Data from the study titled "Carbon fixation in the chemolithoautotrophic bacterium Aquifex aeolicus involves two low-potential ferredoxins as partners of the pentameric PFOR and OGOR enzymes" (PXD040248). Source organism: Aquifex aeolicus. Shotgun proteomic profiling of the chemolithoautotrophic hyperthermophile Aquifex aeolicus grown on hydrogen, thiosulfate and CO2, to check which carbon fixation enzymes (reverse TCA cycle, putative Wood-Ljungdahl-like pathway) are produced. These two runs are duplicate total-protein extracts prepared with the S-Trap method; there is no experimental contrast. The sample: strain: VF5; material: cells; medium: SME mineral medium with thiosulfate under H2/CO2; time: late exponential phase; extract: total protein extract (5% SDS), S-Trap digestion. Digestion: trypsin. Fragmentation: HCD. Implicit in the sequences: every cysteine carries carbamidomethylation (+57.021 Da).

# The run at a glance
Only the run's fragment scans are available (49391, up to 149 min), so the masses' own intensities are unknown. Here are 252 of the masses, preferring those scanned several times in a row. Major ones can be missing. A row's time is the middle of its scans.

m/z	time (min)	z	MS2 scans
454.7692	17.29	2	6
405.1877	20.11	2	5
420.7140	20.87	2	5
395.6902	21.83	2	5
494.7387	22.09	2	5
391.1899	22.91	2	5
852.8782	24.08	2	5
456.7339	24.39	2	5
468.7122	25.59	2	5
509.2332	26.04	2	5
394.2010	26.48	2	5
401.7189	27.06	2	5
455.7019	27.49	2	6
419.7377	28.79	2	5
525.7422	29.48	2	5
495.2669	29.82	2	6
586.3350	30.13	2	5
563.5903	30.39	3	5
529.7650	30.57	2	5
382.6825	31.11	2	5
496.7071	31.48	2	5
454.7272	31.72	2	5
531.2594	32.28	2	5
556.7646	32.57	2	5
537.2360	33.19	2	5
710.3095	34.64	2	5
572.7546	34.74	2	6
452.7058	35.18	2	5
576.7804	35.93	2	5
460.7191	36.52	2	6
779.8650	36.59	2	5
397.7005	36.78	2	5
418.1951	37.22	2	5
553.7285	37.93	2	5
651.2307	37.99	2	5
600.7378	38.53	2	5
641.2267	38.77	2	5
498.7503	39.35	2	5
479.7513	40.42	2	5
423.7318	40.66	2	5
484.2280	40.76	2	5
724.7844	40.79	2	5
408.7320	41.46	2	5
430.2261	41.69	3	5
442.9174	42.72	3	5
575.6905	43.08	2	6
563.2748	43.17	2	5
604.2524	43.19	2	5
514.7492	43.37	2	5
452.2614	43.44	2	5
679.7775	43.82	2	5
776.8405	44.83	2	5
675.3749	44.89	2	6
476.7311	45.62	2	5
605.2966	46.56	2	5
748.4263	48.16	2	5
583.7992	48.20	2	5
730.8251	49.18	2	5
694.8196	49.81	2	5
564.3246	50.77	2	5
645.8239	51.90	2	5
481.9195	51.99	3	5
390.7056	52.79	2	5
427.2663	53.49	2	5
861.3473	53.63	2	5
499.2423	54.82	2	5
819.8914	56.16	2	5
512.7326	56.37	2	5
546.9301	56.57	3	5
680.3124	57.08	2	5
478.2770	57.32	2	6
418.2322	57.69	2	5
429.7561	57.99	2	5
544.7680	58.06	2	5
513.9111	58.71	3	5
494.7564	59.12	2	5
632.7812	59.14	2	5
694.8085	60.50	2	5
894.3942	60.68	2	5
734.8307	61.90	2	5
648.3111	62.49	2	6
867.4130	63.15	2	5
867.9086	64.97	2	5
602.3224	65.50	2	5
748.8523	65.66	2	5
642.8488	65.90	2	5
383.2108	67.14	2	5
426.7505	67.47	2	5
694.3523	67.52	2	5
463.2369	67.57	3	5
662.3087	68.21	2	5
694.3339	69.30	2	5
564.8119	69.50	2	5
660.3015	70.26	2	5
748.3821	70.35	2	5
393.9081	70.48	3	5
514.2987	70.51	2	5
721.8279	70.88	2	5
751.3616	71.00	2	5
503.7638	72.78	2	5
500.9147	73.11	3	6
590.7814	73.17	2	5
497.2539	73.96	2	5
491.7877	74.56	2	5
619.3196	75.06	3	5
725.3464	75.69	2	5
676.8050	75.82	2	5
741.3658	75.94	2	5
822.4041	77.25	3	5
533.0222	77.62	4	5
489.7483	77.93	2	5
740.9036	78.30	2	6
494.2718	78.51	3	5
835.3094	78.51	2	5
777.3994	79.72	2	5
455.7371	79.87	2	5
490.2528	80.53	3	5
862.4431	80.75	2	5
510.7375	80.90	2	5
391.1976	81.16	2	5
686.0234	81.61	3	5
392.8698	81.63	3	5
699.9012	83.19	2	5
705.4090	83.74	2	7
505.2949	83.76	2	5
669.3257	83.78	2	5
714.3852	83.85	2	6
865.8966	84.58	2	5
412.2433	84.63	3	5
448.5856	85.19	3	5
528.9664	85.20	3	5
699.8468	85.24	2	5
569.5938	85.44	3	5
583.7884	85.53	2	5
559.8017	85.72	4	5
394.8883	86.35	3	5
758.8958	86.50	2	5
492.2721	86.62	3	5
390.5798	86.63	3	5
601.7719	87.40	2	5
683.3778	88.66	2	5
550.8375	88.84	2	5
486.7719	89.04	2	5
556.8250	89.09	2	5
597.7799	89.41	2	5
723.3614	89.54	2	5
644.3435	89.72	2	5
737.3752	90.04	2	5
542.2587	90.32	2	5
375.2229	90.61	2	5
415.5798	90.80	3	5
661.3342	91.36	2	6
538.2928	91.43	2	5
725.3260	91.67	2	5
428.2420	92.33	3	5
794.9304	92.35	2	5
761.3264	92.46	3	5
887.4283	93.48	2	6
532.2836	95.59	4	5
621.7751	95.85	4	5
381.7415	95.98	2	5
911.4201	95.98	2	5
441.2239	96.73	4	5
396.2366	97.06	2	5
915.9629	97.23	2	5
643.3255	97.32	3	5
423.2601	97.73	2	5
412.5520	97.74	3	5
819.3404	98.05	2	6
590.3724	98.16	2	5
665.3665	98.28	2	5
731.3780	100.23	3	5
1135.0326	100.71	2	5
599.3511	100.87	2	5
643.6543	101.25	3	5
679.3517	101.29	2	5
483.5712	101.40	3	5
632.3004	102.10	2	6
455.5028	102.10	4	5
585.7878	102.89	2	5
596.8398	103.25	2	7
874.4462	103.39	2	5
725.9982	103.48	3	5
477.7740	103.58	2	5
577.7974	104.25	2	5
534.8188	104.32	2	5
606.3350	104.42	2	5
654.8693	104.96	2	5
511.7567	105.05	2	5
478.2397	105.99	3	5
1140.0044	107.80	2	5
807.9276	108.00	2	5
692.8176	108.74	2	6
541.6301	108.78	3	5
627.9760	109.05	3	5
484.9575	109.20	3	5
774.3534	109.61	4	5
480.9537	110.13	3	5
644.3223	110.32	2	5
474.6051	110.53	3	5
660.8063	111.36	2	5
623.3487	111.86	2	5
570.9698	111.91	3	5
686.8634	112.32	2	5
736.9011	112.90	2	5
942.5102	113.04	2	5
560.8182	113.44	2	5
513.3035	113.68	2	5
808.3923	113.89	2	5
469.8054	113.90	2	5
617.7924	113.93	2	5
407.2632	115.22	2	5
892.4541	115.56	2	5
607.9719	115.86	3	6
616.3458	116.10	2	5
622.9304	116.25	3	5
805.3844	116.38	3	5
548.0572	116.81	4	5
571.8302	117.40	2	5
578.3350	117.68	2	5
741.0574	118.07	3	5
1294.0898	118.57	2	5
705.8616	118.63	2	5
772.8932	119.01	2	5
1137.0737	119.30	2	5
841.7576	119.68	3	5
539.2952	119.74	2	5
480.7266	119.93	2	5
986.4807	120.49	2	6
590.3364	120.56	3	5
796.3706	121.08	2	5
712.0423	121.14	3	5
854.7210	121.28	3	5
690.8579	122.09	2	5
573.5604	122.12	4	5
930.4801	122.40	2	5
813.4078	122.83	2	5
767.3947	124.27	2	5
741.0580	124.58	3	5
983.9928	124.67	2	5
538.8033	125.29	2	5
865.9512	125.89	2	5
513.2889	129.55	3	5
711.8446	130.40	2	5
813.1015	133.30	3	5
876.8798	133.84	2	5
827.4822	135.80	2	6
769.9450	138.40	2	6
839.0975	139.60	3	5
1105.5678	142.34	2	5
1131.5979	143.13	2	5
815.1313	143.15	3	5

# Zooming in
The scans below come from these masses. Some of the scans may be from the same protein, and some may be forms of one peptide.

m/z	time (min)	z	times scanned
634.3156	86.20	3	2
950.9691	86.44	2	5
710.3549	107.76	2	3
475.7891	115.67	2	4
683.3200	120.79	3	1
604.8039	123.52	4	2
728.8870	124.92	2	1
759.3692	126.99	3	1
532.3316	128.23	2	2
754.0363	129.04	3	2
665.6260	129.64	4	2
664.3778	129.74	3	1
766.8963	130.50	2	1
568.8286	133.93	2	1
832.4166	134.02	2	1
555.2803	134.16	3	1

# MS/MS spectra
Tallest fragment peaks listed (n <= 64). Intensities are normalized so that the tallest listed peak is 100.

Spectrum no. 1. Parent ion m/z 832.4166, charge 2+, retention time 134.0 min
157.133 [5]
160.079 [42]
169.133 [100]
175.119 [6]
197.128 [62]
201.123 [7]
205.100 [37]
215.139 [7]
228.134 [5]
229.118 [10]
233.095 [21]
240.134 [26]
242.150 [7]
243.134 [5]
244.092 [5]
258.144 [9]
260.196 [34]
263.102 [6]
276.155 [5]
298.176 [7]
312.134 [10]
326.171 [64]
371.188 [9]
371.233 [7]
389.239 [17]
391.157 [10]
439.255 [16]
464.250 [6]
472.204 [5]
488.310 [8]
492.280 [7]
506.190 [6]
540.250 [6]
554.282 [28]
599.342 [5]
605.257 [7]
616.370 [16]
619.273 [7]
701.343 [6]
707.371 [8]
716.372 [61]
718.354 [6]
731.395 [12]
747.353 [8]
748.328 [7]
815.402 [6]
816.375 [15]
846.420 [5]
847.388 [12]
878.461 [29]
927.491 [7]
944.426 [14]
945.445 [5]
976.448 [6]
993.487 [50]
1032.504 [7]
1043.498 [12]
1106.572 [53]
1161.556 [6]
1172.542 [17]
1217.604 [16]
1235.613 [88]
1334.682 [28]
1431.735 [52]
ID: MTPVELDFDQVEKI
Assignment confidence: 0.99
Alternative assignments: none close
Protein: Transcription termination/antitermination protein NusG (nusG, O67757)
Peaks accounted for: 169.133 is internal-PV-CO | 197.128 is internal-PV | 201.123 is internal-VE-CO | 205.100 is a2 | 215.139 is internal-EL-CO | 228.134 is internal-QV | 229.118 is internal-VE | 233.095 is b2 | 240.134 is internal-EK-H2O | 243.134 is internal-EL | 244.092 is internal-DQ | 258.144 is internal-EK | 260.196 is y2 | 263.102 is internal-DF | 298.176 is internal-TPV | 312.134 is b3-H2O | 326.171 is internal-PVE | 389.239 is y3 | 439.255 is internal-PVEL | 472.204 is internal-DQVE | 488.310 is y4 | 506.190 is internal-DFDQ | 540.250 is b5-H2O | 554.282 is internal-PVELD | 599.342 is y5-NH3 | 616.370 is y5 | 707.371 is y12-H2O 2+ | 716.372 is y12 2+ | 731.395 is y6 | 878.461 is y7 | 993.487 is y8 | 1106.572 is y9 | 1217.604 is y10-H2O | 1235.613 is y10 | 1334.682 is y11 | 1431.735 is y12

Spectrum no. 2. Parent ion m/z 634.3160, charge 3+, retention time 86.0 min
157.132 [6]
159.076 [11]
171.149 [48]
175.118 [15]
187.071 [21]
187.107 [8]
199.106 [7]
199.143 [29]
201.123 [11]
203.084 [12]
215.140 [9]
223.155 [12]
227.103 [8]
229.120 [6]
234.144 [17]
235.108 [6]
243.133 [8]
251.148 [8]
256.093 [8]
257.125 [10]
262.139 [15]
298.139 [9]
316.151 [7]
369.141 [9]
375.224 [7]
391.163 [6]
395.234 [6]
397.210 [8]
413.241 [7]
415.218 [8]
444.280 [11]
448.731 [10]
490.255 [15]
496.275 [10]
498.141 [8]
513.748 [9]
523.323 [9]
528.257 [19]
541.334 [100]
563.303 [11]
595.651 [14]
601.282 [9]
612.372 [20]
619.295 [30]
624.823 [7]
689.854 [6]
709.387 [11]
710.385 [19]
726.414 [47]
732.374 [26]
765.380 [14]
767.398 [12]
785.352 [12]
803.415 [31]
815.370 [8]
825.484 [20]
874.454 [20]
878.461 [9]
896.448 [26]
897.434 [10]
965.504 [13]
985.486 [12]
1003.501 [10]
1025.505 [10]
ID: VVESVEGDTCVNAPPISK
Assignment confidence: 0.99
Alternative assignments: none close
Protein: Transcription termination/antitermination protein NusG (nusG, O67757)
Peaks accounted for: 171.149 is a2 | 199.143 is b2 | 234.144 is y2 | 298.139 is internal-VES-H2O | 316.151 is internal-VES | 397.210 is b4-H2O | 413.241 is y8 2+ | 415.218 is b4 | 444.280 is y4 | 496.275 is b5-H2O | 523.323 is y5-H2O | 541.334 is y5 | 612.372 is y6 | 709.387 is y7-NH3 | 726.414 is y7 | 815.370 is b8 | 825.484 is y8

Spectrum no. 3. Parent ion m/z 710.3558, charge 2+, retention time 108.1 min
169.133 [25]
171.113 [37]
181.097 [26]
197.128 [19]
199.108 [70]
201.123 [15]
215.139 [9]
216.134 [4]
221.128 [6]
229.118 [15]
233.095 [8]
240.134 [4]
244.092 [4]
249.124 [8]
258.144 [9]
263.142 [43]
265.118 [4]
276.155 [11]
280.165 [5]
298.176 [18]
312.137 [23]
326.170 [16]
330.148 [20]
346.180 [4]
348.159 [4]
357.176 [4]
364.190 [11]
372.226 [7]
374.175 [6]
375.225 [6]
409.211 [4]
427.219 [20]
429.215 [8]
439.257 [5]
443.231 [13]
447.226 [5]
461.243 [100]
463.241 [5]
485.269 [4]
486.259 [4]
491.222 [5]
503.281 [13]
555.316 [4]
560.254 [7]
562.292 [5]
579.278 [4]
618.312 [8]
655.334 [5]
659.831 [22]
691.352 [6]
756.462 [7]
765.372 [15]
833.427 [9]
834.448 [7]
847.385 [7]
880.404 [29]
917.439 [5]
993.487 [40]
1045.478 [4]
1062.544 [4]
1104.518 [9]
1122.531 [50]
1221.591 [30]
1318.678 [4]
ID: TPVELDFDQVEK
Assignment confidence: 0.99
Alternative assignments: none close
Protein: Transcription termination/antitermination protein NusG (nusG, O67757)
Peaks accounted for: 169.133 is internal-PV-CO | 171.113 is a2 | 181.097 is b2-H2O | 197.128 is internal-PV | 199.108 is b2 | 201.123 is internal-VE-CO | 229.118 is internal-VE | 244.092 is internal-DQ | 258.144 is y2-H2O | 276.155 is y2 | 280.165 is b3-H2O | 298.176 is b3 | 326.170 is internal-PVE | 357.176 is internal-QVE | 375.225 is y3 | 409.211 is b4-H2O | 427.219 is b4 | 439.257 is internal-PVEL | 485.269 is y4-H2O | 486.259 is y4-NH3 | 503.281 is y4 | 618.312 is y5 | 655.334 is b6 | 659.831 is y11 2+ | 765.372 is y6 | 880.404 is y7 | 917.439 is b8 | 993.487 is y8 | 1045.478 is b9 | 1104.518 is y9-H2O | 1122.531 is y9 | 1221.591 is y10

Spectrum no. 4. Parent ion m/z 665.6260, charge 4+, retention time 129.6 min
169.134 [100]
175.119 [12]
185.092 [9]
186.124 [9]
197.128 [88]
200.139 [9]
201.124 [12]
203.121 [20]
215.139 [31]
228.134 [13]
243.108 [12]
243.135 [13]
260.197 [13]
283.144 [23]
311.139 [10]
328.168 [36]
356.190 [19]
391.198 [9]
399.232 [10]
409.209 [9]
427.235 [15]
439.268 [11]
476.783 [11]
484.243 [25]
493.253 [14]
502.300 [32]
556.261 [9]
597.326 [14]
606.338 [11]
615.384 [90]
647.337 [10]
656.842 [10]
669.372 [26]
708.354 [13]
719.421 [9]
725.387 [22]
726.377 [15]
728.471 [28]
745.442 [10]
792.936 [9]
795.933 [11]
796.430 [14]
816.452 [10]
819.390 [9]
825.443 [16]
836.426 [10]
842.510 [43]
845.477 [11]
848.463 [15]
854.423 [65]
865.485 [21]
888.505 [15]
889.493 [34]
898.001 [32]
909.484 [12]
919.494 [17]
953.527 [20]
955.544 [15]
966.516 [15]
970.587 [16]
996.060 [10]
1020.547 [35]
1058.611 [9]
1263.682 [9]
ID: PVMVGGKPVPLKEEEVQNILNQIK
Assignment confidence: 0.99
Alternative assignments: none close
Protein: Transcription termination/antitermination protein NusG (nusG, O67757)
Peaks accounted for: 169.134 is a2 | 186.124 is internal-GK | 197.128 is b2 | 200.139 is internal-VQ-CO | 228.134 is internal-VQ | 243.108 is internal-QN | 243.135 is y4-NH3 2+ | 260.197 is y2 | 328.168 is b3 | 356.190 is internal-QNI | 427.235 is b4 | 502.300 is y4 | 597.326 is internal-PLKEE | 615.384 is y5 | 669.372 is b7 | 728.471 is y6 | 792.936 is y13 2+ | 795.933 is b15 2+ | 796.430 is b15 2+ iso1 | 842.510 is y7 | 845.477 is b16 2+ | 848.463 is b9-NH3 | 865.485 is b9 | 889.493 is y15-NH3 2+ | 898.001 is y15 2+ | 909.484 is b17 2+ | 953.527 is y8-NH3 | 966.516 is b18 2+ | 996.060 is y17 2+ | 1058.611 is b11-NH3

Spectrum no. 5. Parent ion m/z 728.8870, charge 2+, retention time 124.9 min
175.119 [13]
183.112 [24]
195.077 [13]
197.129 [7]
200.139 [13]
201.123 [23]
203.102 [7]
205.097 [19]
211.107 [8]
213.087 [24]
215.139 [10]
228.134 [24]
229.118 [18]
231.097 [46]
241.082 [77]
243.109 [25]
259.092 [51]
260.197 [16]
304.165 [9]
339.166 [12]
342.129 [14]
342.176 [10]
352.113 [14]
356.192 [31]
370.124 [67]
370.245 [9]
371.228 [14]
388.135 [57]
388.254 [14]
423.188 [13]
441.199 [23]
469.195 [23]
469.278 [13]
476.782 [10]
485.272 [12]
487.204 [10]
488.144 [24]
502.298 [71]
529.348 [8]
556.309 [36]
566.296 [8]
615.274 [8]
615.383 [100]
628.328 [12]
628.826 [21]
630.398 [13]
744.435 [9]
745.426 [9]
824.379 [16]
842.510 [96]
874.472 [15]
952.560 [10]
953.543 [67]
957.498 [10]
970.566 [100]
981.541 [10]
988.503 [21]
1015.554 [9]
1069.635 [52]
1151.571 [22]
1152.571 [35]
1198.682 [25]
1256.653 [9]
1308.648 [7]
Compared with scan 4, this peptide measures about 1202.72 Da lighter. The peaks in common include scan 4's y2, y4, y5 and y7.
ID: EEEVQNILNQIK
Assignment confidence: 0.99
Alternative assignments: none close
Protein: Transcription termination/antitermination protein NusG (nusG, O67757)
Peaks accounted for: 200.139 is internal-VQ-CO | 201.123 is internal-EV-CO | 211.107 is internal-EV-H2O | 228.134 is internal-VQ | 229.118 is internal-EV | 231.097 is a2 | 241.082 is b2-H2O | 243.109 is internal-QN | 259.092 is b2 | 260.197 is y2 | 342.176 is internal-VQN | 356.192 is internal-QNI | 370.124 is b3-H2O | 370.245 is y3-H2O | 371.228 is y3-NH3 | 388.135 is b3 | 388.254 is y3 | 469.195 is b4-H2O | 469.278 is internal-QNIL | 485.272 is y4-NH3 | 487.204 is b4 | 502.298 is y4 | 615.383 is y5 | 824.379 is b7-H2O | 842.510 is y7 | 953.543 is y8-NH3 | 970.566 is y8 | 1069.635 is y9 | 1198.682 is y10

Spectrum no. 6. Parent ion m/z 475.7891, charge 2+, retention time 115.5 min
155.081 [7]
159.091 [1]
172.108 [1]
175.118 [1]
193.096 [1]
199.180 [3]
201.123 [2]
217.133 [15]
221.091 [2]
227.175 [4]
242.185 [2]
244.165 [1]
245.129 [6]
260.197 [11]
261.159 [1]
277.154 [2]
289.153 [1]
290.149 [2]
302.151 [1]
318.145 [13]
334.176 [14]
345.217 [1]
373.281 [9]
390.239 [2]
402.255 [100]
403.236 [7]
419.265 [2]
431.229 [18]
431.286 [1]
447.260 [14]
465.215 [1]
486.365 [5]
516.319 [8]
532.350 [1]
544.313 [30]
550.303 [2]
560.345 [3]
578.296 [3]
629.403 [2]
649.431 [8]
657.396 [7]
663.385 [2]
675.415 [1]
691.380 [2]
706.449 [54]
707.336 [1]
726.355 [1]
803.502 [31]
ID: FPGYILIK
Assignment confidence: 0.99
Alternative assignments: none close
Protein: Transcription termination/antitermination protein NusG (nusG, O67757)
Peaks accounted for: 155.081 is internal-PG | 193.096 is internal-GY-CO | 199.180 is internal-IL-CO | 217.133 is a2 | 221.091 is internal-GY | 227.175 is internal-IL | 242.185 is y2-H2O | 245.129 is b2 | 260.197 is y2 | 277.154 is internal-YI | 302.151 is b3 | 318.145 is internal-PGY | 334.176 is internal-GYI | 345.217 is y6-NH3 2+ | 373.281 is y3 | 390.239 is internal-YIL | 402.255 is y7 2+ | 431.229 is internal-PGYI | 447.260 is internal-GYIL | 465.215 is b4 | 486.365 is y4 | 544.313 is internal-PGYIL | 550.303 is a5 | 578.296 is b5 | 649.431 is y5 | 657.396 is internal-PGYILI | 663.385 is a6 | 691.380 is b6 | 706.449 is y6 | 803.502 is y7

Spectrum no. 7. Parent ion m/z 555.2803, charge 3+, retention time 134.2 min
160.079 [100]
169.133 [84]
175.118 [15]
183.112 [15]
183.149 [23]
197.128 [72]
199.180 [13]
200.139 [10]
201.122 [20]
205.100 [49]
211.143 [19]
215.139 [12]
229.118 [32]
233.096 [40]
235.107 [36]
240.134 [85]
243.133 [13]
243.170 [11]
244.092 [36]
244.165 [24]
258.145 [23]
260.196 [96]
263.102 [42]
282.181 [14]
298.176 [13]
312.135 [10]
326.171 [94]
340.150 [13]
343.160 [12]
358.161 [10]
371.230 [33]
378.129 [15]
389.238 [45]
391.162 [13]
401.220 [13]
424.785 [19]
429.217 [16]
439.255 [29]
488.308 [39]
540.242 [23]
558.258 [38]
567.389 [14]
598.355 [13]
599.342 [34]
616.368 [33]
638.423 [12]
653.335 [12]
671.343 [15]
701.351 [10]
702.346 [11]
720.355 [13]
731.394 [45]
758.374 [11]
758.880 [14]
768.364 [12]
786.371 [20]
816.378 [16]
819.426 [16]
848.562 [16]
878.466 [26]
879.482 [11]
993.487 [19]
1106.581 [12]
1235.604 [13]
Same neutral mass as scan 1, at another charge and at about the same time. The peaks in common include scan 1's y3, y4, y5, y6, y7, y8, y9 and y10.
ID: MTPVELDFDQVEKI
Assignment confidence: 0.99
Alternative assignments: none close
Protein: Transcription termination/antitermination protein NusG (nusG, O67757)
Peaks accounted for: 205.100 is a2 | 233.096 is b2 | 243.170 is y2-NH3 | 260.196 is y2 | 298.176 is internal-TPV | 312.135 is b3-H2O | 326.171 is internal-PVE | 340.150 is internal-ELD-H2O | 343.160 is internal-DQV | 358.161 is internal-ELD | 371.230 is y3-H2O | 378.129 is internal-DFD | 389.238 is y3 | 391.162 is internal-FDQ | 401.220 is a4 | 429.217 is b4 | 439.255 is internal-PVEL | 488.308 is y4 | 558.258 is b5 | 598.355 is y5-H2O | 599.342 is y5-NH3 | 616.368 is y5 | 653.335 is b6-H2O | 671.343 is b6 | 701.351 is internal-PVELDF | 731.394 is y6 | 758.374 is a7 | 768.364 is b7-H2O | 786.371 is b7 | 878.466 is y7 | 993.487 is y8 | 1106.581 is y9 | 1235.604 is y10

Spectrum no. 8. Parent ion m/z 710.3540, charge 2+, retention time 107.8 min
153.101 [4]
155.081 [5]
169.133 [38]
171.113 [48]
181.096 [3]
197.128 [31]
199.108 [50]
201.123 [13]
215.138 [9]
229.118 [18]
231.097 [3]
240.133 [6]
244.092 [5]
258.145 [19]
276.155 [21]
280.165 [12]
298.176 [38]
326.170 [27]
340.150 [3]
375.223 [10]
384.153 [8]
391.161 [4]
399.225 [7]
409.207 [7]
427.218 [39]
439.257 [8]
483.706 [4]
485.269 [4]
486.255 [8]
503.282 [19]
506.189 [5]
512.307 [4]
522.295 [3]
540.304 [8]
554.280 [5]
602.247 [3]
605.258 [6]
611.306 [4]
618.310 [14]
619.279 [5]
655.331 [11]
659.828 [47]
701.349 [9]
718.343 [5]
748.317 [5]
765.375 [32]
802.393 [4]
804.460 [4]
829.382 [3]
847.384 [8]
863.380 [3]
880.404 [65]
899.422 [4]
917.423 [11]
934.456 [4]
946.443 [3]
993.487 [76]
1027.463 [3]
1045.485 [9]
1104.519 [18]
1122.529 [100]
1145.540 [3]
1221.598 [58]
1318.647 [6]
The same precursor as scan 3 and at about the same time. Shared peaks include scan 3's y4, y5, y6, y7, y8, y9, y10 and y11 2+.
ID: TPVELDFDQVEK
Assignment confidence: 0.99
Alternative assignments: none close
Protein: Transcription termination/antitermination protein NusG (nusG, O67757)
Peaks accounted for: 169.133 is internal-PV-CO | 171.113 is a2 | 181.096 is b2-H2O | 197.128 is internal-PV | 199.108 is b2 | 201.123 is internal-VE-CO | 229.118 is internal-VE | 244.092 is internal-DQ | 258.145 is y2-H2O | 276.155 is y2 | 280.165 is b3-H2O | 298.176 is b3 | 326.170 is internal-PVE | 375.223 is y3 | 391.161 is internal-FDQ | 399.225 is a4 | 409.207 is b4-H2O | 427.218 is b4 | 439.257 is internal-PVEL | 485.269 is y4-H2O | 486.255 is y4-NH3 | 503.282 is y4 | 506.189 is internal-DFDQ | 512.307 is a5 | 522.295 is b5-H2O | 540.304 is b5 | 554.280 is internal-PVELD | 611.306 is y10 2+ | 618.310 is y5 | 655.331 is b6 | 659.828 is y11 2+ | 701.349 is precursor-H2O 2+ | 765.375 is y6 | 802.393 is b7 | 863.380 is y7-NH3 | 880.404 is y7 | 899.422 is b8-H2O | 917.423 is b8 | 993.487 is y8 | 1027.463 is b9-H2O | 1045.485 is b9 | 1104.519 is y9-H2O | 1122.529 is y9 | 1221.598 is y10 | 1318.647 is y11

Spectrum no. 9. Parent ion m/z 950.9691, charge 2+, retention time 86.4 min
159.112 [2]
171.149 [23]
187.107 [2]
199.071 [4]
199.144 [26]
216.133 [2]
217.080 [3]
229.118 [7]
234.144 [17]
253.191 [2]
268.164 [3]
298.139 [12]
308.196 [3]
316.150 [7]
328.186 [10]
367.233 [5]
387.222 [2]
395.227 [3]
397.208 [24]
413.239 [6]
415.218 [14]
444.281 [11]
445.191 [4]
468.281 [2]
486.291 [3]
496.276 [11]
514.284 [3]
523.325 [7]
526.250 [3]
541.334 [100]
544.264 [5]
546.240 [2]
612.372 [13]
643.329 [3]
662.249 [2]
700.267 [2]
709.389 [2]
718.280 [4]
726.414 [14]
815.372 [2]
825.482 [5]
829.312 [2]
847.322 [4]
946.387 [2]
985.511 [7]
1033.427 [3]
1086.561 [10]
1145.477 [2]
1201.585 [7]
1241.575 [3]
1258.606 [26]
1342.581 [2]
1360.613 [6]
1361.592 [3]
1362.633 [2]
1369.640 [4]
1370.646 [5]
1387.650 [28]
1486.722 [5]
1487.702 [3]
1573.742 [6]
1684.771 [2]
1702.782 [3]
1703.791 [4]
Same neutral mass as scan 2, at another charge and at about the same time. The peaks in common include scan 2's b4, b8, y2, y4, y5, y6, y7 and y8.
ID: VVESVEGDTCVNAPPISK
Assignment confidence: 0.99
Alternative assignments: none close
Protein: Transcription termination/antitermination protein NusG (nusG, O67757)
Peaks accounted for: 159.112 is internal-SV-CO | 171.149 is a2 | 187.107 is internal-SV | 199.071 is internal-ES-H2O | 199.144 is b2 | 216.133 is y2-H2O | 217.080 is internal-ES | 229.118 is internal-VE | 234.144 is y2 | 298.139 is internal-VES-H2O | 308.196 is internal-PPI | 316.150 is internal-VES | 328.186 is b3 | 387.222 is a4 | 395.227 is internal-PPIS | 397.208 is b4-H2O | 415.218 is b4 | 444.281 is y4 | 445.191 is internal-ESVE | 486.291 is a5 | 496.276 is b5-H2O | 514.284 is b5 | 523.325 is y5-H2O | 541.334 is y5 | 612.372 is y6 | 643.329 is b6 | 709.389 is y7-NH3 | 726.414 is y7 | 815.372 is b8 | 825.482 is y8 | 985.511 is y9 | 1086.561 is y10 | 1201.585 is y11 | 1241.575 is y12-NH3 | 1258.606 is y12 | 1342.581 is b13-H2O | 1360.613 is b13 | 1369.640 is y13-H2O | 1370.646 is y13-H2O iso1 | 1387.650 is y13 | 1486.722 is y14 | 1573.742 is y15 | 1684.771 is y16-H2O | 1702.782 is y16 | 1703.791 is y16 iso1

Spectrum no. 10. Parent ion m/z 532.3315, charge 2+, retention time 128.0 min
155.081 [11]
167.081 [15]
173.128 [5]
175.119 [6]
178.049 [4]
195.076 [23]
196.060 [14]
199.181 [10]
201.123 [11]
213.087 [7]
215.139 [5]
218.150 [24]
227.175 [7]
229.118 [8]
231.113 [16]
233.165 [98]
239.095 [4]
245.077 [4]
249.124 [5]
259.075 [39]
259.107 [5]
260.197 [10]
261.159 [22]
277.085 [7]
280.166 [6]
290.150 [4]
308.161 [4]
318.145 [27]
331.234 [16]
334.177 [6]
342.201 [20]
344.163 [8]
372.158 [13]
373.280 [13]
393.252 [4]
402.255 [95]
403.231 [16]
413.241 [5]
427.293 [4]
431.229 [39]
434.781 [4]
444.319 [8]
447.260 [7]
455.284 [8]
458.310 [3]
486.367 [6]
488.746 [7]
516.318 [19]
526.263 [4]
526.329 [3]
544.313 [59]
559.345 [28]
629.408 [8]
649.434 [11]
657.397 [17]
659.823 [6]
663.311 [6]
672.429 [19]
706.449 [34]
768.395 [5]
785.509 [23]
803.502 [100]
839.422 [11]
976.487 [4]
Compared with scan 6, this peptide measures about 113.08 Da heavier. The peaks in common include that scan's y2, y3, y4, y5, y6, y7 and y7 2+.
ID: IFPGYILIK
Assignment confidence: 0.99
Alternative assignments: none close
Protein: Transcription termination/antitermination protein NusG (nusG, O67757)
Peaks accounted for: 233.165 is a2 | 260.197 is y2 | 261.159 is b2 | 318.145 is internal-PGY | 334.177 is internal-GYI | 373.280 is y3 | 402.255 is y7 2+ | 431.229 is internal-PGYI | 447.260 is internal-GYIL | 486.367 is y4 | 544.313 is internal-PGYIL | 649.434 is y5 | 657.397 is internal-PGYILI | 706.449 is y6 | 803.502 is y7
Probably co-isolated: EM[Oxidation]LIDILAK/2 at m/z 531.30, with 218.150 is y2 | 277.085 is b2 | 331.234 is y3 | 444.319 is y4 | 559.345 is y5 | 672.429 is y6 | 785.509 is y7

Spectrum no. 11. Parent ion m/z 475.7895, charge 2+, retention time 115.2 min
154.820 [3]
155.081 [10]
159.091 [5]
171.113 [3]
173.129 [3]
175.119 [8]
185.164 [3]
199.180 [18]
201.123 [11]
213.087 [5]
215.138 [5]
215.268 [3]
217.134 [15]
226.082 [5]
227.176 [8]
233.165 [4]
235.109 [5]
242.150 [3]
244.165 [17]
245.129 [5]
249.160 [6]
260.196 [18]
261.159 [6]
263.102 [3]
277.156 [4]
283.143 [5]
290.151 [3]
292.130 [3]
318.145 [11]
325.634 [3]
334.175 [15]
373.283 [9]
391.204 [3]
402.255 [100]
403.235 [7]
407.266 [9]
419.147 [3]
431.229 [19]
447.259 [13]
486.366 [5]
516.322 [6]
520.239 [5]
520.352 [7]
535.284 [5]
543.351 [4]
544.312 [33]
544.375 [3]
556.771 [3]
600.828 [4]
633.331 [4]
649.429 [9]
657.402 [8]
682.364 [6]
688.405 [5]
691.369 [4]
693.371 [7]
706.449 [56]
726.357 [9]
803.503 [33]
Same precursor as scan 6 and at about the same time. Shared peaks include that scan's b2, y2, y3, y4, y5, y6, y7 and y7 2+.
ID: FPGYILIK
Assignment confidence: 0.99
Alternative assignments: none close
Protein: Transcription termination/antitermination protein NusG (nusG, O67757)
Peaks accounted for: 155.081 is internal-PG | 199.180 is internal-IL-CO | 217.134 is a2 | 227.176 is internal-IL | 245.129 is b2 | 249.160 is internal-YI-CO | 260.196 is y2 | 277.156 is internal-YI | 318.145 is internal-PGY | 334.175 is internal-GYI | 373.283 is y3 | 402.255 is y7 2+ | 431.229 is internal-PGYI | 447.259 is internal-GYIL | 486.366 is y4 | 544.312 is internal-PGYIL | 649.429 is y5 | 657.402 is internal-PGYILI | 706.449 is y6 | 803.503 is y7

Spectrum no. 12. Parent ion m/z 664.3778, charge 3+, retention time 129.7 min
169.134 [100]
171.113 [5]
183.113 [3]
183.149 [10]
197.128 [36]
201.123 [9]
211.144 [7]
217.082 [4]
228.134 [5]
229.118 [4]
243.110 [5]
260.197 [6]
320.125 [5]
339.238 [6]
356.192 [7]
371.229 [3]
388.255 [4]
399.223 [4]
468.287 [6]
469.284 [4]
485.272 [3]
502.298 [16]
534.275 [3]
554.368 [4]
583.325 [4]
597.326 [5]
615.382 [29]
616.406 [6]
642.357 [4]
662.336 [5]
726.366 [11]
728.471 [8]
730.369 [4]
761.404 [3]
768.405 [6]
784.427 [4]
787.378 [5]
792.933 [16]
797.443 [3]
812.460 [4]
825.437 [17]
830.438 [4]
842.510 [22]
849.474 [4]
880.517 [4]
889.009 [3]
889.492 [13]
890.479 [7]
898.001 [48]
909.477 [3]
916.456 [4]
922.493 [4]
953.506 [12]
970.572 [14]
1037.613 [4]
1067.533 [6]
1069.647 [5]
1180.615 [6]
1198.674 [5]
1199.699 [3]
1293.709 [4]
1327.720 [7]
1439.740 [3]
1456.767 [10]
Compared with scan 5, this peptide measures about 534.35 Da heavier. Shared peaks include scan 5's y2, y3, y4, y5, y7, y8 and y10. Moved by the same mass: that scan's b3 to 922.493 (b8 here).
ID: PVPLKEEEVQNILNQIK
Assignment confidence: 0.99
Alternative assignments: none close
Protein: Transcription termination/antitermination protein NusG (nusG, O67757)
Peaks accounted for: 169.134 is a2 | 183.149 is internal-PL-CO | 197.128 is b2 | 201.123 is internal-EV-CO | 211.144 is internal-PL | 228.134 is internal-VQ | 229.118 is internal-EV | 243.110 is internal-QN | 260.197 is y2 | 339.238 is internal-PLK | 356.192 is internal-QNI | 371.229 is y3-NH3 | 388.255 is y3 | 485.272 is y4-NH3 | 502.298 is y4 | 597.326 is internal-PLKEE | 615.382 is y5 | 726.366 is internal-PLKEEE | 728.471 is y6 | 784.427 is y13-NH3 2+ | 792.933 is y13 2+ | 842.510 is y7 | 849.474 is y14 2+ | 889.492 is y15-NH3 2+ | 898.001 is y15 2+ | 922.493 is b8 | 970.572 is y8 | 1198.674 is y10 | 1327.720 is y11 | 1439.740 is y12-NH3 | 1456.767 is y12

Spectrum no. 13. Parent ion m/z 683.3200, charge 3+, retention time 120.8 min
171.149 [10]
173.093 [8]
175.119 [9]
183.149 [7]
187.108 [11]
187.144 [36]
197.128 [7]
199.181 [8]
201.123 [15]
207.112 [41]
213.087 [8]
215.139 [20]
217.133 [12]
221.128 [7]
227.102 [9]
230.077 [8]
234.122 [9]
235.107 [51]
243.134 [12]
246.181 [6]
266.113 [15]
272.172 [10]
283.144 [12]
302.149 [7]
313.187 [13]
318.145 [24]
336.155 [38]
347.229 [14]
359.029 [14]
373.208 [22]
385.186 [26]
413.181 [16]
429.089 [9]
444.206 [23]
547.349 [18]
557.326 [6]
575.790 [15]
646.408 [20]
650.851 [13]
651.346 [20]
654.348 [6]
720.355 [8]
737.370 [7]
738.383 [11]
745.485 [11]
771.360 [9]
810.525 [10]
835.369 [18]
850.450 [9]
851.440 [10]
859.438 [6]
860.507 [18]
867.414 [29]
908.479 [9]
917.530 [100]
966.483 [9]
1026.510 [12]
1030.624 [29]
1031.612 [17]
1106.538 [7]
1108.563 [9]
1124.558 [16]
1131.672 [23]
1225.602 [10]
ID: EGPFMNFTGTVEEVHPEK
Assignment confidence: 0.90
Alternative assignments: none close
Protein: Transcription termination/antitermination protein NusG (nusG, O67757)
Peaks accounted for: 187.108 is y3 2+ | 266.113 is b3-H2O | 373.208 is y3 | 413.181 is b4-H2O | 738.383 is y6 | 867.414 is y7 | 966.483 is y8 | 1106.538 is y10-H2O | 1124.558 is y10 | 1225.602 is y11

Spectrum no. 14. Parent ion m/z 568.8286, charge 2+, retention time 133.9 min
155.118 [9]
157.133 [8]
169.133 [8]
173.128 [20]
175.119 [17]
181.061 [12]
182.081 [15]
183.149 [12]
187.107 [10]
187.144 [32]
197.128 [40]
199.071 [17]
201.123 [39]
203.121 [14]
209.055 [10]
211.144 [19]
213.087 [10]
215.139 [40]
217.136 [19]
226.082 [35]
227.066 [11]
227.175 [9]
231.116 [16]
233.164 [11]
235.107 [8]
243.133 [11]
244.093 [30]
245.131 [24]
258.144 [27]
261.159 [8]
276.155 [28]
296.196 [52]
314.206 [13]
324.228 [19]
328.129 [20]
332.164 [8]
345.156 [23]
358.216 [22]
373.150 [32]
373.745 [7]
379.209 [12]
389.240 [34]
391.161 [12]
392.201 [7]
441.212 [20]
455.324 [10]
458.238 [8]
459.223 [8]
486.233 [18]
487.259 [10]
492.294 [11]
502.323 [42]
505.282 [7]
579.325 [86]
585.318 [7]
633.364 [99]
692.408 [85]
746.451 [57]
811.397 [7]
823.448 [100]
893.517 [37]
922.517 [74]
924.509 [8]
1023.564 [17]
ID: LTVMISIFGR
Assignment confidence: 0.99
Alternative assignments: none close
Protein: Transcription termination/antitermination protein NusG (nusG, O67757)
Peaks accounted for: 175.119 is y1 | 187.144 is a2 | 197.128 is b2-H2O | 215.139 is b2 | 296.196 is b3-H2O | 314.206 is b3 | 332.164 is internal-TVM | 379.209 is y3 | 492.294 is y4 | 579.325 is y5 | 692.408 is y6 | 823.448 is y7 | 922.517 is y8 | 1023.564 is y9
Probably co-isolated: ENFLMLLEK/2 at m/z 568.80, with 244.093 is b2 | 276.155 is y2 | 389.240 is y3 | 391.161 is b3 | 502.323 is y4 | 633.364 is y5 | 746.451 is y6 | 893.517 is y7

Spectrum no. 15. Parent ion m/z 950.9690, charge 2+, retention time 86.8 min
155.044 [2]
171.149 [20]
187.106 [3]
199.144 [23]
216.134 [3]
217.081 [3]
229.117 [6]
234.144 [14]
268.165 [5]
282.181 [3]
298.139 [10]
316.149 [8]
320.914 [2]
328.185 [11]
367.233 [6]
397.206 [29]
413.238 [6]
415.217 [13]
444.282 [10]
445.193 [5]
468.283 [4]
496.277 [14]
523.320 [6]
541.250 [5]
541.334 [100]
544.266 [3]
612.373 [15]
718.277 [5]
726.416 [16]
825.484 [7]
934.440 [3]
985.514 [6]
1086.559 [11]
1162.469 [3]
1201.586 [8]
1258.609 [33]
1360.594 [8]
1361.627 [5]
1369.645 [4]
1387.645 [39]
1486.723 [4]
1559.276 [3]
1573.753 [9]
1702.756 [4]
The same precursor as scan 9 and at about the same time. Shared peaks include that scan's y8, y9, y10, y11, y12, y13, y14 and y15.
ID: VVESVEGDTCVNAPPISK
Assignment confidence: 0.99
Alternative assignments: none close
Protein: Transcription termination/antitermination protein NusG (nusG, O67757)
Peaks accounted for: 171.149 is a2 | 187.106 is internal-SV | 199.144 is b2 | 216.134 is y2-H2O | 217.081 is internal-ES | 229.117 is internal-VE | 234.144 is y2 | 298.139 is internal-VES-H2O | 316.149 is internal-VES | 328.185 is b3 | 397.206 is b4-H2O | 415.217 is b4 | 444.282 is y4 | 445.193 is internal-ESVE | 496.277 is b5-H2O | 523.320 is y5-H2O | 541.334 is y5 | 612.373 is y6 | 726.416 is y7 | 825.484 is y8 | 985.514 is y9 | 1086.559 is y10 | 1201.586 is y11 | 1258.609 is y12 | 1360.594 is b13 | 1369.645 is y13-H2O | 1387.645 is y13 | 1486.723 is y14 | 1573.753 is y15

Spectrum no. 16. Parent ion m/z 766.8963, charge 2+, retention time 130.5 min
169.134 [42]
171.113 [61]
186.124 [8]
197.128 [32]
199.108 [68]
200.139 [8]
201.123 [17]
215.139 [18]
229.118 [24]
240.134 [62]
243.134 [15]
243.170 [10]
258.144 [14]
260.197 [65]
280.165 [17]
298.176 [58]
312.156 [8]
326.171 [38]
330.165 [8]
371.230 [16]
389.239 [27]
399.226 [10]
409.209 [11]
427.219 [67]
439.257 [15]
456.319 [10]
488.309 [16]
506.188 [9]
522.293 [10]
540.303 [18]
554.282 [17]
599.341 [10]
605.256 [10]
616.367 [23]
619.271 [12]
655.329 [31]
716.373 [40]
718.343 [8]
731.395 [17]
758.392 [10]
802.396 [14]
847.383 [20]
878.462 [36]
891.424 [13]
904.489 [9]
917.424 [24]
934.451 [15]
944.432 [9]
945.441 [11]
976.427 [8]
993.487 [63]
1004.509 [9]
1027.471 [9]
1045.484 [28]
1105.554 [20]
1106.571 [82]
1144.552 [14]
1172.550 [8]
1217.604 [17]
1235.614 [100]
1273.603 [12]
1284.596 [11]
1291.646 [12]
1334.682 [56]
Relative to scan 3, the neutral mass is about 113.08 Da heavier. Recurring here: scan 3's b2, b3, b4, b6, b8 and b9. Moved by the same mass: that scan's y2 to 389.239 (y3 here), y3 to 488.309 (y4 here), y4 to 616.367 (y5 here), y5 to 731.395 (y6 here), y6 to 878.462 (y7 here).
ID: TPVELDFDQVEKI
Assignment confidence: 0.99
Alternative assignments: none close
Protein: Transcription termination/antitermination protein NusG (nusG, O67757)
Peaks accounted for: 169.134 is internal-PV-CO | 171.113 is a2 | 197.128 is internal-PV | 199.108 is b2 | 201.123 is internal-VE-CO | 215.139 is internal-EL-CO | 229.118 is internal-VE | 240.134 is internal-EK-H2O | 243.134 is internal-EL | 243.170 is y2-NH3 | 258.144 is internal-EK | 260.197 is y2 | 280.165 is b3-H2O | 298.176 is b3 | 326.171 is internal-PVE | 371.230 is y3-H2O | 389.239 is y3 | 399.226 is a4 | 409.209 is b4-H2O | 427.219 is b4 | 439.257 is internal-PVEL | 488.309 is y4 | 506.188 is internal-DFDQ | 522.293 is b5-H2O | 540.303 is b5 | 554.282 is internal-PVELD | 599.341 is y5-NH3 | 616.367 is y5 | 655.329 is b6 | 716.373 is y12 2+ | 731.395 is y6 | 802.396 is b7 | 878.462 is y7 | 917.424 is b8 | 993.487 is y8 | 1027.471 is b9-H2O | 1045.484 is b9 | 1106.571 is y9 | 1144.552 is b10 | 1217.604 is y10-H2O | 1235.614 is y10 | 1273.603 is b11 | 1334.682 is y11

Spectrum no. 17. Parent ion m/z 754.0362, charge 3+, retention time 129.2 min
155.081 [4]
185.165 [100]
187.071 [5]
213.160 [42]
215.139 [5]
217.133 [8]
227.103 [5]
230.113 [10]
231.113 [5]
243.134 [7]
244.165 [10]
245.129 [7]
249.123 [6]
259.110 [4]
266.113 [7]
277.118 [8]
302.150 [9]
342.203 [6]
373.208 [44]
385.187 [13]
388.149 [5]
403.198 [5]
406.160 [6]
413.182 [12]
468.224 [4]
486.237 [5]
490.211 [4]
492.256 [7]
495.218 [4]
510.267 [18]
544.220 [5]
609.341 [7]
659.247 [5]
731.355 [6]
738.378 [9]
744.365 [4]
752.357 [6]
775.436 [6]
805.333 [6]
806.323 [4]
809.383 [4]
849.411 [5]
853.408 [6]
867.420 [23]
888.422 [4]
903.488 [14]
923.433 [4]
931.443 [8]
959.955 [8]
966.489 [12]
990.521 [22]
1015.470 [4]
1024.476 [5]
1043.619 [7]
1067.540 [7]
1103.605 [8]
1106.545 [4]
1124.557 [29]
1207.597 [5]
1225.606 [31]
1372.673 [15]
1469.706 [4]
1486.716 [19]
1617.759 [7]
Against scan 13, the neutral mass is about 212.15 Da heavier. Shared peaks include scan 13's y3, y6, y7, y8, y10 and y11.
ID: VIEGPFMNFTGTVEEVHPEK
Assignment confidence: 0.99
Alternative assignments: none close
Protein: Transcription termination/antitermination protein NusG (nusG, O67757)
Peaks accounted for: 155.081 is internal-GP | 185.165 is a2 | 187.071 is internal-EG | 213.160 is b2 | 215.139 is internal-IE-CO | 217.133 is internal-PF-CO | 227.103 is internal-PE | 231.113 is internal-FT-H2O | 243.134 is internal-IE | 245.129 is internal-PF | 249.123 is internal-FT | 302.150 is internal-GPF | 342.203 is b3 | 373.208 is y3 | 490.211 is internal-PFMN | 492.256 is y4-H2O | 495.218 is internal-EEVH | 510.267 is y4 | 609.341 is y5 | 738.378 is y6 | 809.383 is y14 2+ | 849.411 is y7-H2O | 867.420 is y7 | 888.422 is b8 | 931.443 is y16 2+ | 959.955 is y17 2+ | 966.489 is y8 | 1015.470 is y18-H2O 2+ | 1024.476 is y18 2+ | 1067.540 is y9 | 1106.545 is y10-H2O | 1124.557 is y10 | 1207.597 is y11-H2O | 1225.606 is y11 | 1372.673 is y12 | 1486.716 is y13 | 1617.759 is y14

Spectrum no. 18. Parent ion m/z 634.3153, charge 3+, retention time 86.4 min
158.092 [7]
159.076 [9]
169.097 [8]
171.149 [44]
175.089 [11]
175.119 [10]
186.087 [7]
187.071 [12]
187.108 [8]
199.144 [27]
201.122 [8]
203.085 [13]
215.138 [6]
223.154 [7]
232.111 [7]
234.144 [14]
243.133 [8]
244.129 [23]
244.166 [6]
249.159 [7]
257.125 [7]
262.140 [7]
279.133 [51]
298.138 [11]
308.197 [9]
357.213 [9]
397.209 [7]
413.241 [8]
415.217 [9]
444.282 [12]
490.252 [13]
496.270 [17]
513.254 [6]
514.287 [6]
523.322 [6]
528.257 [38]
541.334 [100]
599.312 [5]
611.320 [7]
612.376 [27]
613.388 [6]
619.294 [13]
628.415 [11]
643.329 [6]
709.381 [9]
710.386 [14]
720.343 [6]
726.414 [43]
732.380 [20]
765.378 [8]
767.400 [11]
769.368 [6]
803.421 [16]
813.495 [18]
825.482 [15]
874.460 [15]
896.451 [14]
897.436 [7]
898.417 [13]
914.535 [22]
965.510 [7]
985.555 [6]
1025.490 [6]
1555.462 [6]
The same neutral mass as scan 9, in a different charge state and at about the same time. Shared peaks include that scan's b5, b6, y2, y4, y5, y6, y7 and y8.
ID: VVESVEGDTCVNAPPISK
Assignment confidence: 0.99
Alternative assignments: none close
Protein: Transcription termination/antitermination protein NusG (nusG, O67757)
Peaks accounted for: 158.092 is internal-NA-CO | 159.076 is internal-EG-CO | 169.097 is internal-AP | 171.149 is a2 | 186.087 is internal-NA | 187.071 is internal-EG | 187.108 is internal-SV | 199.144 is b2 | 201.122 is internal-IS | 234.144 is y2 | 308.197 is internal-PPI | 397.209 is b4-H2O | 413.241 is y8 2+ | 415.217 is b4 | 444.282 is y4 | 496.270 is b5-H2O | 514.287 is b5 | 523.322 is y5-H2O | 541.334 is y5 | 612.376 is y6 | 643.329 is b6 | 709.381 is y7-NH3 | 726.414 is y7 | 825.482 is y8 | 898.417 is b9-H2O

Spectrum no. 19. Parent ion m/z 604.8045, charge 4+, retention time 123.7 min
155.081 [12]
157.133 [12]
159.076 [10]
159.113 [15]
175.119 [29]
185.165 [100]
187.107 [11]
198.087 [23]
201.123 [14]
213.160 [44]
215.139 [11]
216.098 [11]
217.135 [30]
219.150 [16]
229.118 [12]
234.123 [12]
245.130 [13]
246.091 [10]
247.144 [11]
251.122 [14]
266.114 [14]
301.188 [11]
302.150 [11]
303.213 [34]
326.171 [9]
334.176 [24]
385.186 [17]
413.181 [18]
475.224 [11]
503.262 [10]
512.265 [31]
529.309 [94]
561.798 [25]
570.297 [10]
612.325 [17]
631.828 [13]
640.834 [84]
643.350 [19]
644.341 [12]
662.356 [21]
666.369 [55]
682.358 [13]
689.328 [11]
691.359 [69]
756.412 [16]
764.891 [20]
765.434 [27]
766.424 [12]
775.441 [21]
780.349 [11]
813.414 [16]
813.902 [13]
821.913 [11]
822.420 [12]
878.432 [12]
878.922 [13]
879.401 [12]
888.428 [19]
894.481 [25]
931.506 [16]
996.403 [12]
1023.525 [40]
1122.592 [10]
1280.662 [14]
Relative to scan 17, the neutral mass is about 156.10 Da heavier. Recurring here: that scan's b2 and b8. Moved by the same mass: that scan's y3 to 529.309 (y4 here), y4 to 666.369 (y5 here), y5 to 765.434 (y6 here), y6 to 894.481 (y7 here), y7 to 1023.525 (y8 here).
ID: VIEGPFMNFTGTVEEVHPEKR
Assignment confidence: 0.99
Alternative assignments: none close
Protein: Transcription termination/antitermination protein NusG (nusG, O67757)
Peaks accounted for: 155.081 is internal-GP | 159.076 is internal-TG | 175.119 is y1 | 185.165 is a2 | 201.123 is internal-TV | 213.160 is b2 | 217.135 is internal-PF-CO | 229.118 is internal-VE | 245.130 is internal-PF | 246.091 is internal-MN | 302.150 is internal-GPF | 303.213 is y2 | 503.262 is y8-H2O 2+ | 512.265 is y8 2+ | 529.309 is y4 | 561.798 is y9 2+ | 612.325 is y10 2+ | 631.828 is y11-H2O 2+ | 640.834 is y11 2+ | 643.350 is b6 | 666.369 is y5 | 682.358 is y12-H2O 2+ | 691.359 is y12 2+ | 764.891 is y13 2+ | 765.434 is y6 | 821.913 is y14 2+ | 822.420 is y14 2+ iso1 | 878.432 is y15-H2O 2+ | 878.922 is y15-NH3 2+ | 888.428 is b8 | 894.481 is y7 | 1023.525 is y8 | 1122.592 is y9 | 1280.662 is y11

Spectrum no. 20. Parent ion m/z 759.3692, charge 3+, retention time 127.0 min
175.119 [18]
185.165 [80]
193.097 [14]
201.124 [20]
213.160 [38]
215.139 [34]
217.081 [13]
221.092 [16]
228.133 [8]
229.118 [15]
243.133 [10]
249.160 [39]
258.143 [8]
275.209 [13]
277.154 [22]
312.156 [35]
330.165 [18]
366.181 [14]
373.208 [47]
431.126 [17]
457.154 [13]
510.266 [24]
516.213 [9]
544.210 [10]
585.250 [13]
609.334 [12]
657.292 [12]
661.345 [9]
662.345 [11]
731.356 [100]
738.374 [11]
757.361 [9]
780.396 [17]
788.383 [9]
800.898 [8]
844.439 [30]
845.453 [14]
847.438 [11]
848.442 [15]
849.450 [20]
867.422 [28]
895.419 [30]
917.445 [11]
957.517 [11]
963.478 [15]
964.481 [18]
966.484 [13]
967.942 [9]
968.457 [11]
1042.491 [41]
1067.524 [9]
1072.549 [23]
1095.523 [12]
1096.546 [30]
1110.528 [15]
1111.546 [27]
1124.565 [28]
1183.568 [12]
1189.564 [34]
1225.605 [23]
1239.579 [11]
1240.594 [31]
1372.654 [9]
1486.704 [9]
Relative to scan 17, the neutral mass is about 16.00 Da heavier. The peaks in common include scan 17's y6, y7, y8, y9, y10, y11, y12 and y13. Moved by the same mass, divided by the ion's charge: that scan's y17 2+ to 967.942.
ID: VIEGPFM[Oxidation]NFTGTVEEVHPEK
Assignment confidence: 0.99
Alternative assignments: none close
Protein: Transcription termination/antitermination protein NusG (nusG, O67757)
Peaks accounted for: 185.165 is a2 | 213.160 is b2 | 258.143 is y2-H2O | 312.156 is internal-TVE-H2O | 330.165 is internal-TVE | 373.208 is y3 | 510.266 is y4 | 609.334 is y5 | 738.374 is y6 | 867.422 is y7 | 966.484 is y8 | 967.942 is y17 2+ | 1067.524 is y9 | 1124.565 is y10 | 1225.605 is y11 | 1372.654 is y12 | 1486.704 is y13

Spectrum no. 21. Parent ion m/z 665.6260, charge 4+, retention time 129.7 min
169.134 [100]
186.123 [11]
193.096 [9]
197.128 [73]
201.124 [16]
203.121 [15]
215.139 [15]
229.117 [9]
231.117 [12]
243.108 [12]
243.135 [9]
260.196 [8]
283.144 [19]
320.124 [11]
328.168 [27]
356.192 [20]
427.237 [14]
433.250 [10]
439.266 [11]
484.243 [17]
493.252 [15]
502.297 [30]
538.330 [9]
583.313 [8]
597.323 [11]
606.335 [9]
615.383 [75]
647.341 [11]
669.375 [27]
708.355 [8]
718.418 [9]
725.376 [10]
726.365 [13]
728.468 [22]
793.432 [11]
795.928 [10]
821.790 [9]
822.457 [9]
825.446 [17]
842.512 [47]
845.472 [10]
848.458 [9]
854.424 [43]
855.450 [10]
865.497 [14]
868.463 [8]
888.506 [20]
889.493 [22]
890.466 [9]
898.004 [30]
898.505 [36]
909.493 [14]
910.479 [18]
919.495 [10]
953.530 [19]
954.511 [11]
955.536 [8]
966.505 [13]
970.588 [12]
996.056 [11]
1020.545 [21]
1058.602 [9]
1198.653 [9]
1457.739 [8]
Same precursor as scan 4 and at about the same time. The peaks in common include that scan's b18 2+, y2, y4, y5, y6, y7, y15 2+ and y17 2+.
ID: PVMVGGKPVPLKEEEVQNILNQIK
Assignment confidence: 0.99
Alternative assignments: none close
Protein: Transcription termination/antitermination protein NusG (nusG, O67757)
Peaks accounted for: 169.134 is a2 | 186.123 is internal-GK | 197.128 is b2 | 201.124 is internal-EV-CO | 203.121 is internal-VM-CO | 229.117 is internal-EV | 231.117 is internal-VM | 243.108 is internal-QN | 243.135 is y4-NH3 2+ | 260.196 is y2 | 328.168 is b3 | 356.192 is internal-QNI | 427.237 is b4 | 433.250 is b9 2+ | 502.297 is y4 | 538.330 is b11 2+ | 597.323 is internal-PLKEE | 615.383 is y5 | 669.375 is b7 | 726.365 is internal-PLKEEE | 728.468 is y6 | 795.928 is b15 2+ | 821.790 is y22 3+ | 842.512 is y7 | 845.472 is b16 2+ | 848.458 is b9-NH3 | 865.497 is b9 | 889.493 is y15-NH3 2+ | 898.004 is y15 2+ | 898.505 is y15 2+ iso1 | 909.493 is b17 2+ | 953.530 is y8-NH3 | 966.505 is b18 2+ | 996.056 is y17 2+ | 1058.602 is b11-NH3

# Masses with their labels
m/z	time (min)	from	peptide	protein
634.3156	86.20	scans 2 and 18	VVESVEGDTCVNAPPISK	nusG
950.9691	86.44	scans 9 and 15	VVESVEGDTCVNAPPISK	nusG
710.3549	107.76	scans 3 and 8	TPVELDFDQVEK	nusG
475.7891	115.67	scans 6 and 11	FPGYILIK	nusG
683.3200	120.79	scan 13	EGPFMNFTGTVEEVHPEK	nusG
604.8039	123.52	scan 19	VIEGPFMNFTGTVEEVHPEKR	nusG
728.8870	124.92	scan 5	EEEVQNILNQIK	nusG
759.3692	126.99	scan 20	VIEGPFM[Oxidation]NFTGTVEEVHPEK	nusG
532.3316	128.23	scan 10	IFPGYILIK	nusG
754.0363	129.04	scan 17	VIEGPFMNFTGTVEEVHPEK	nusG
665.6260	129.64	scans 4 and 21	PVMVGGKPVPLKEEEVQNILNQIK	nusG
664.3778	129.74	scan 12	PVPLKEEEVQNILNQIK	nusG
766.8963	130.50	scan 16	TPVELDFDQVEKI	nusG
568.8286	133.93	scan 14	LTVMISIFGR	nusG
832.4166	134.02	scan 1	MTPVELDFDQVEKI	nusG
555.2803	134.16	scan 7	MTPVELDFDQVEKI	nusG

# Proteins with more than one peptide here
- Scans 1, 2, 3, 4, 5, 6, 7, 8, 9, 10, 11, 12, 13, 14, 15, 16, 17, 18, 19, 20 and 21: 13 peptides of Transcription termination/antitermination protein NusG (nusG, O67757). These scans cover residues 95-112, 134-142, 162-185, 203-223 and 225-248 of its 248 residues.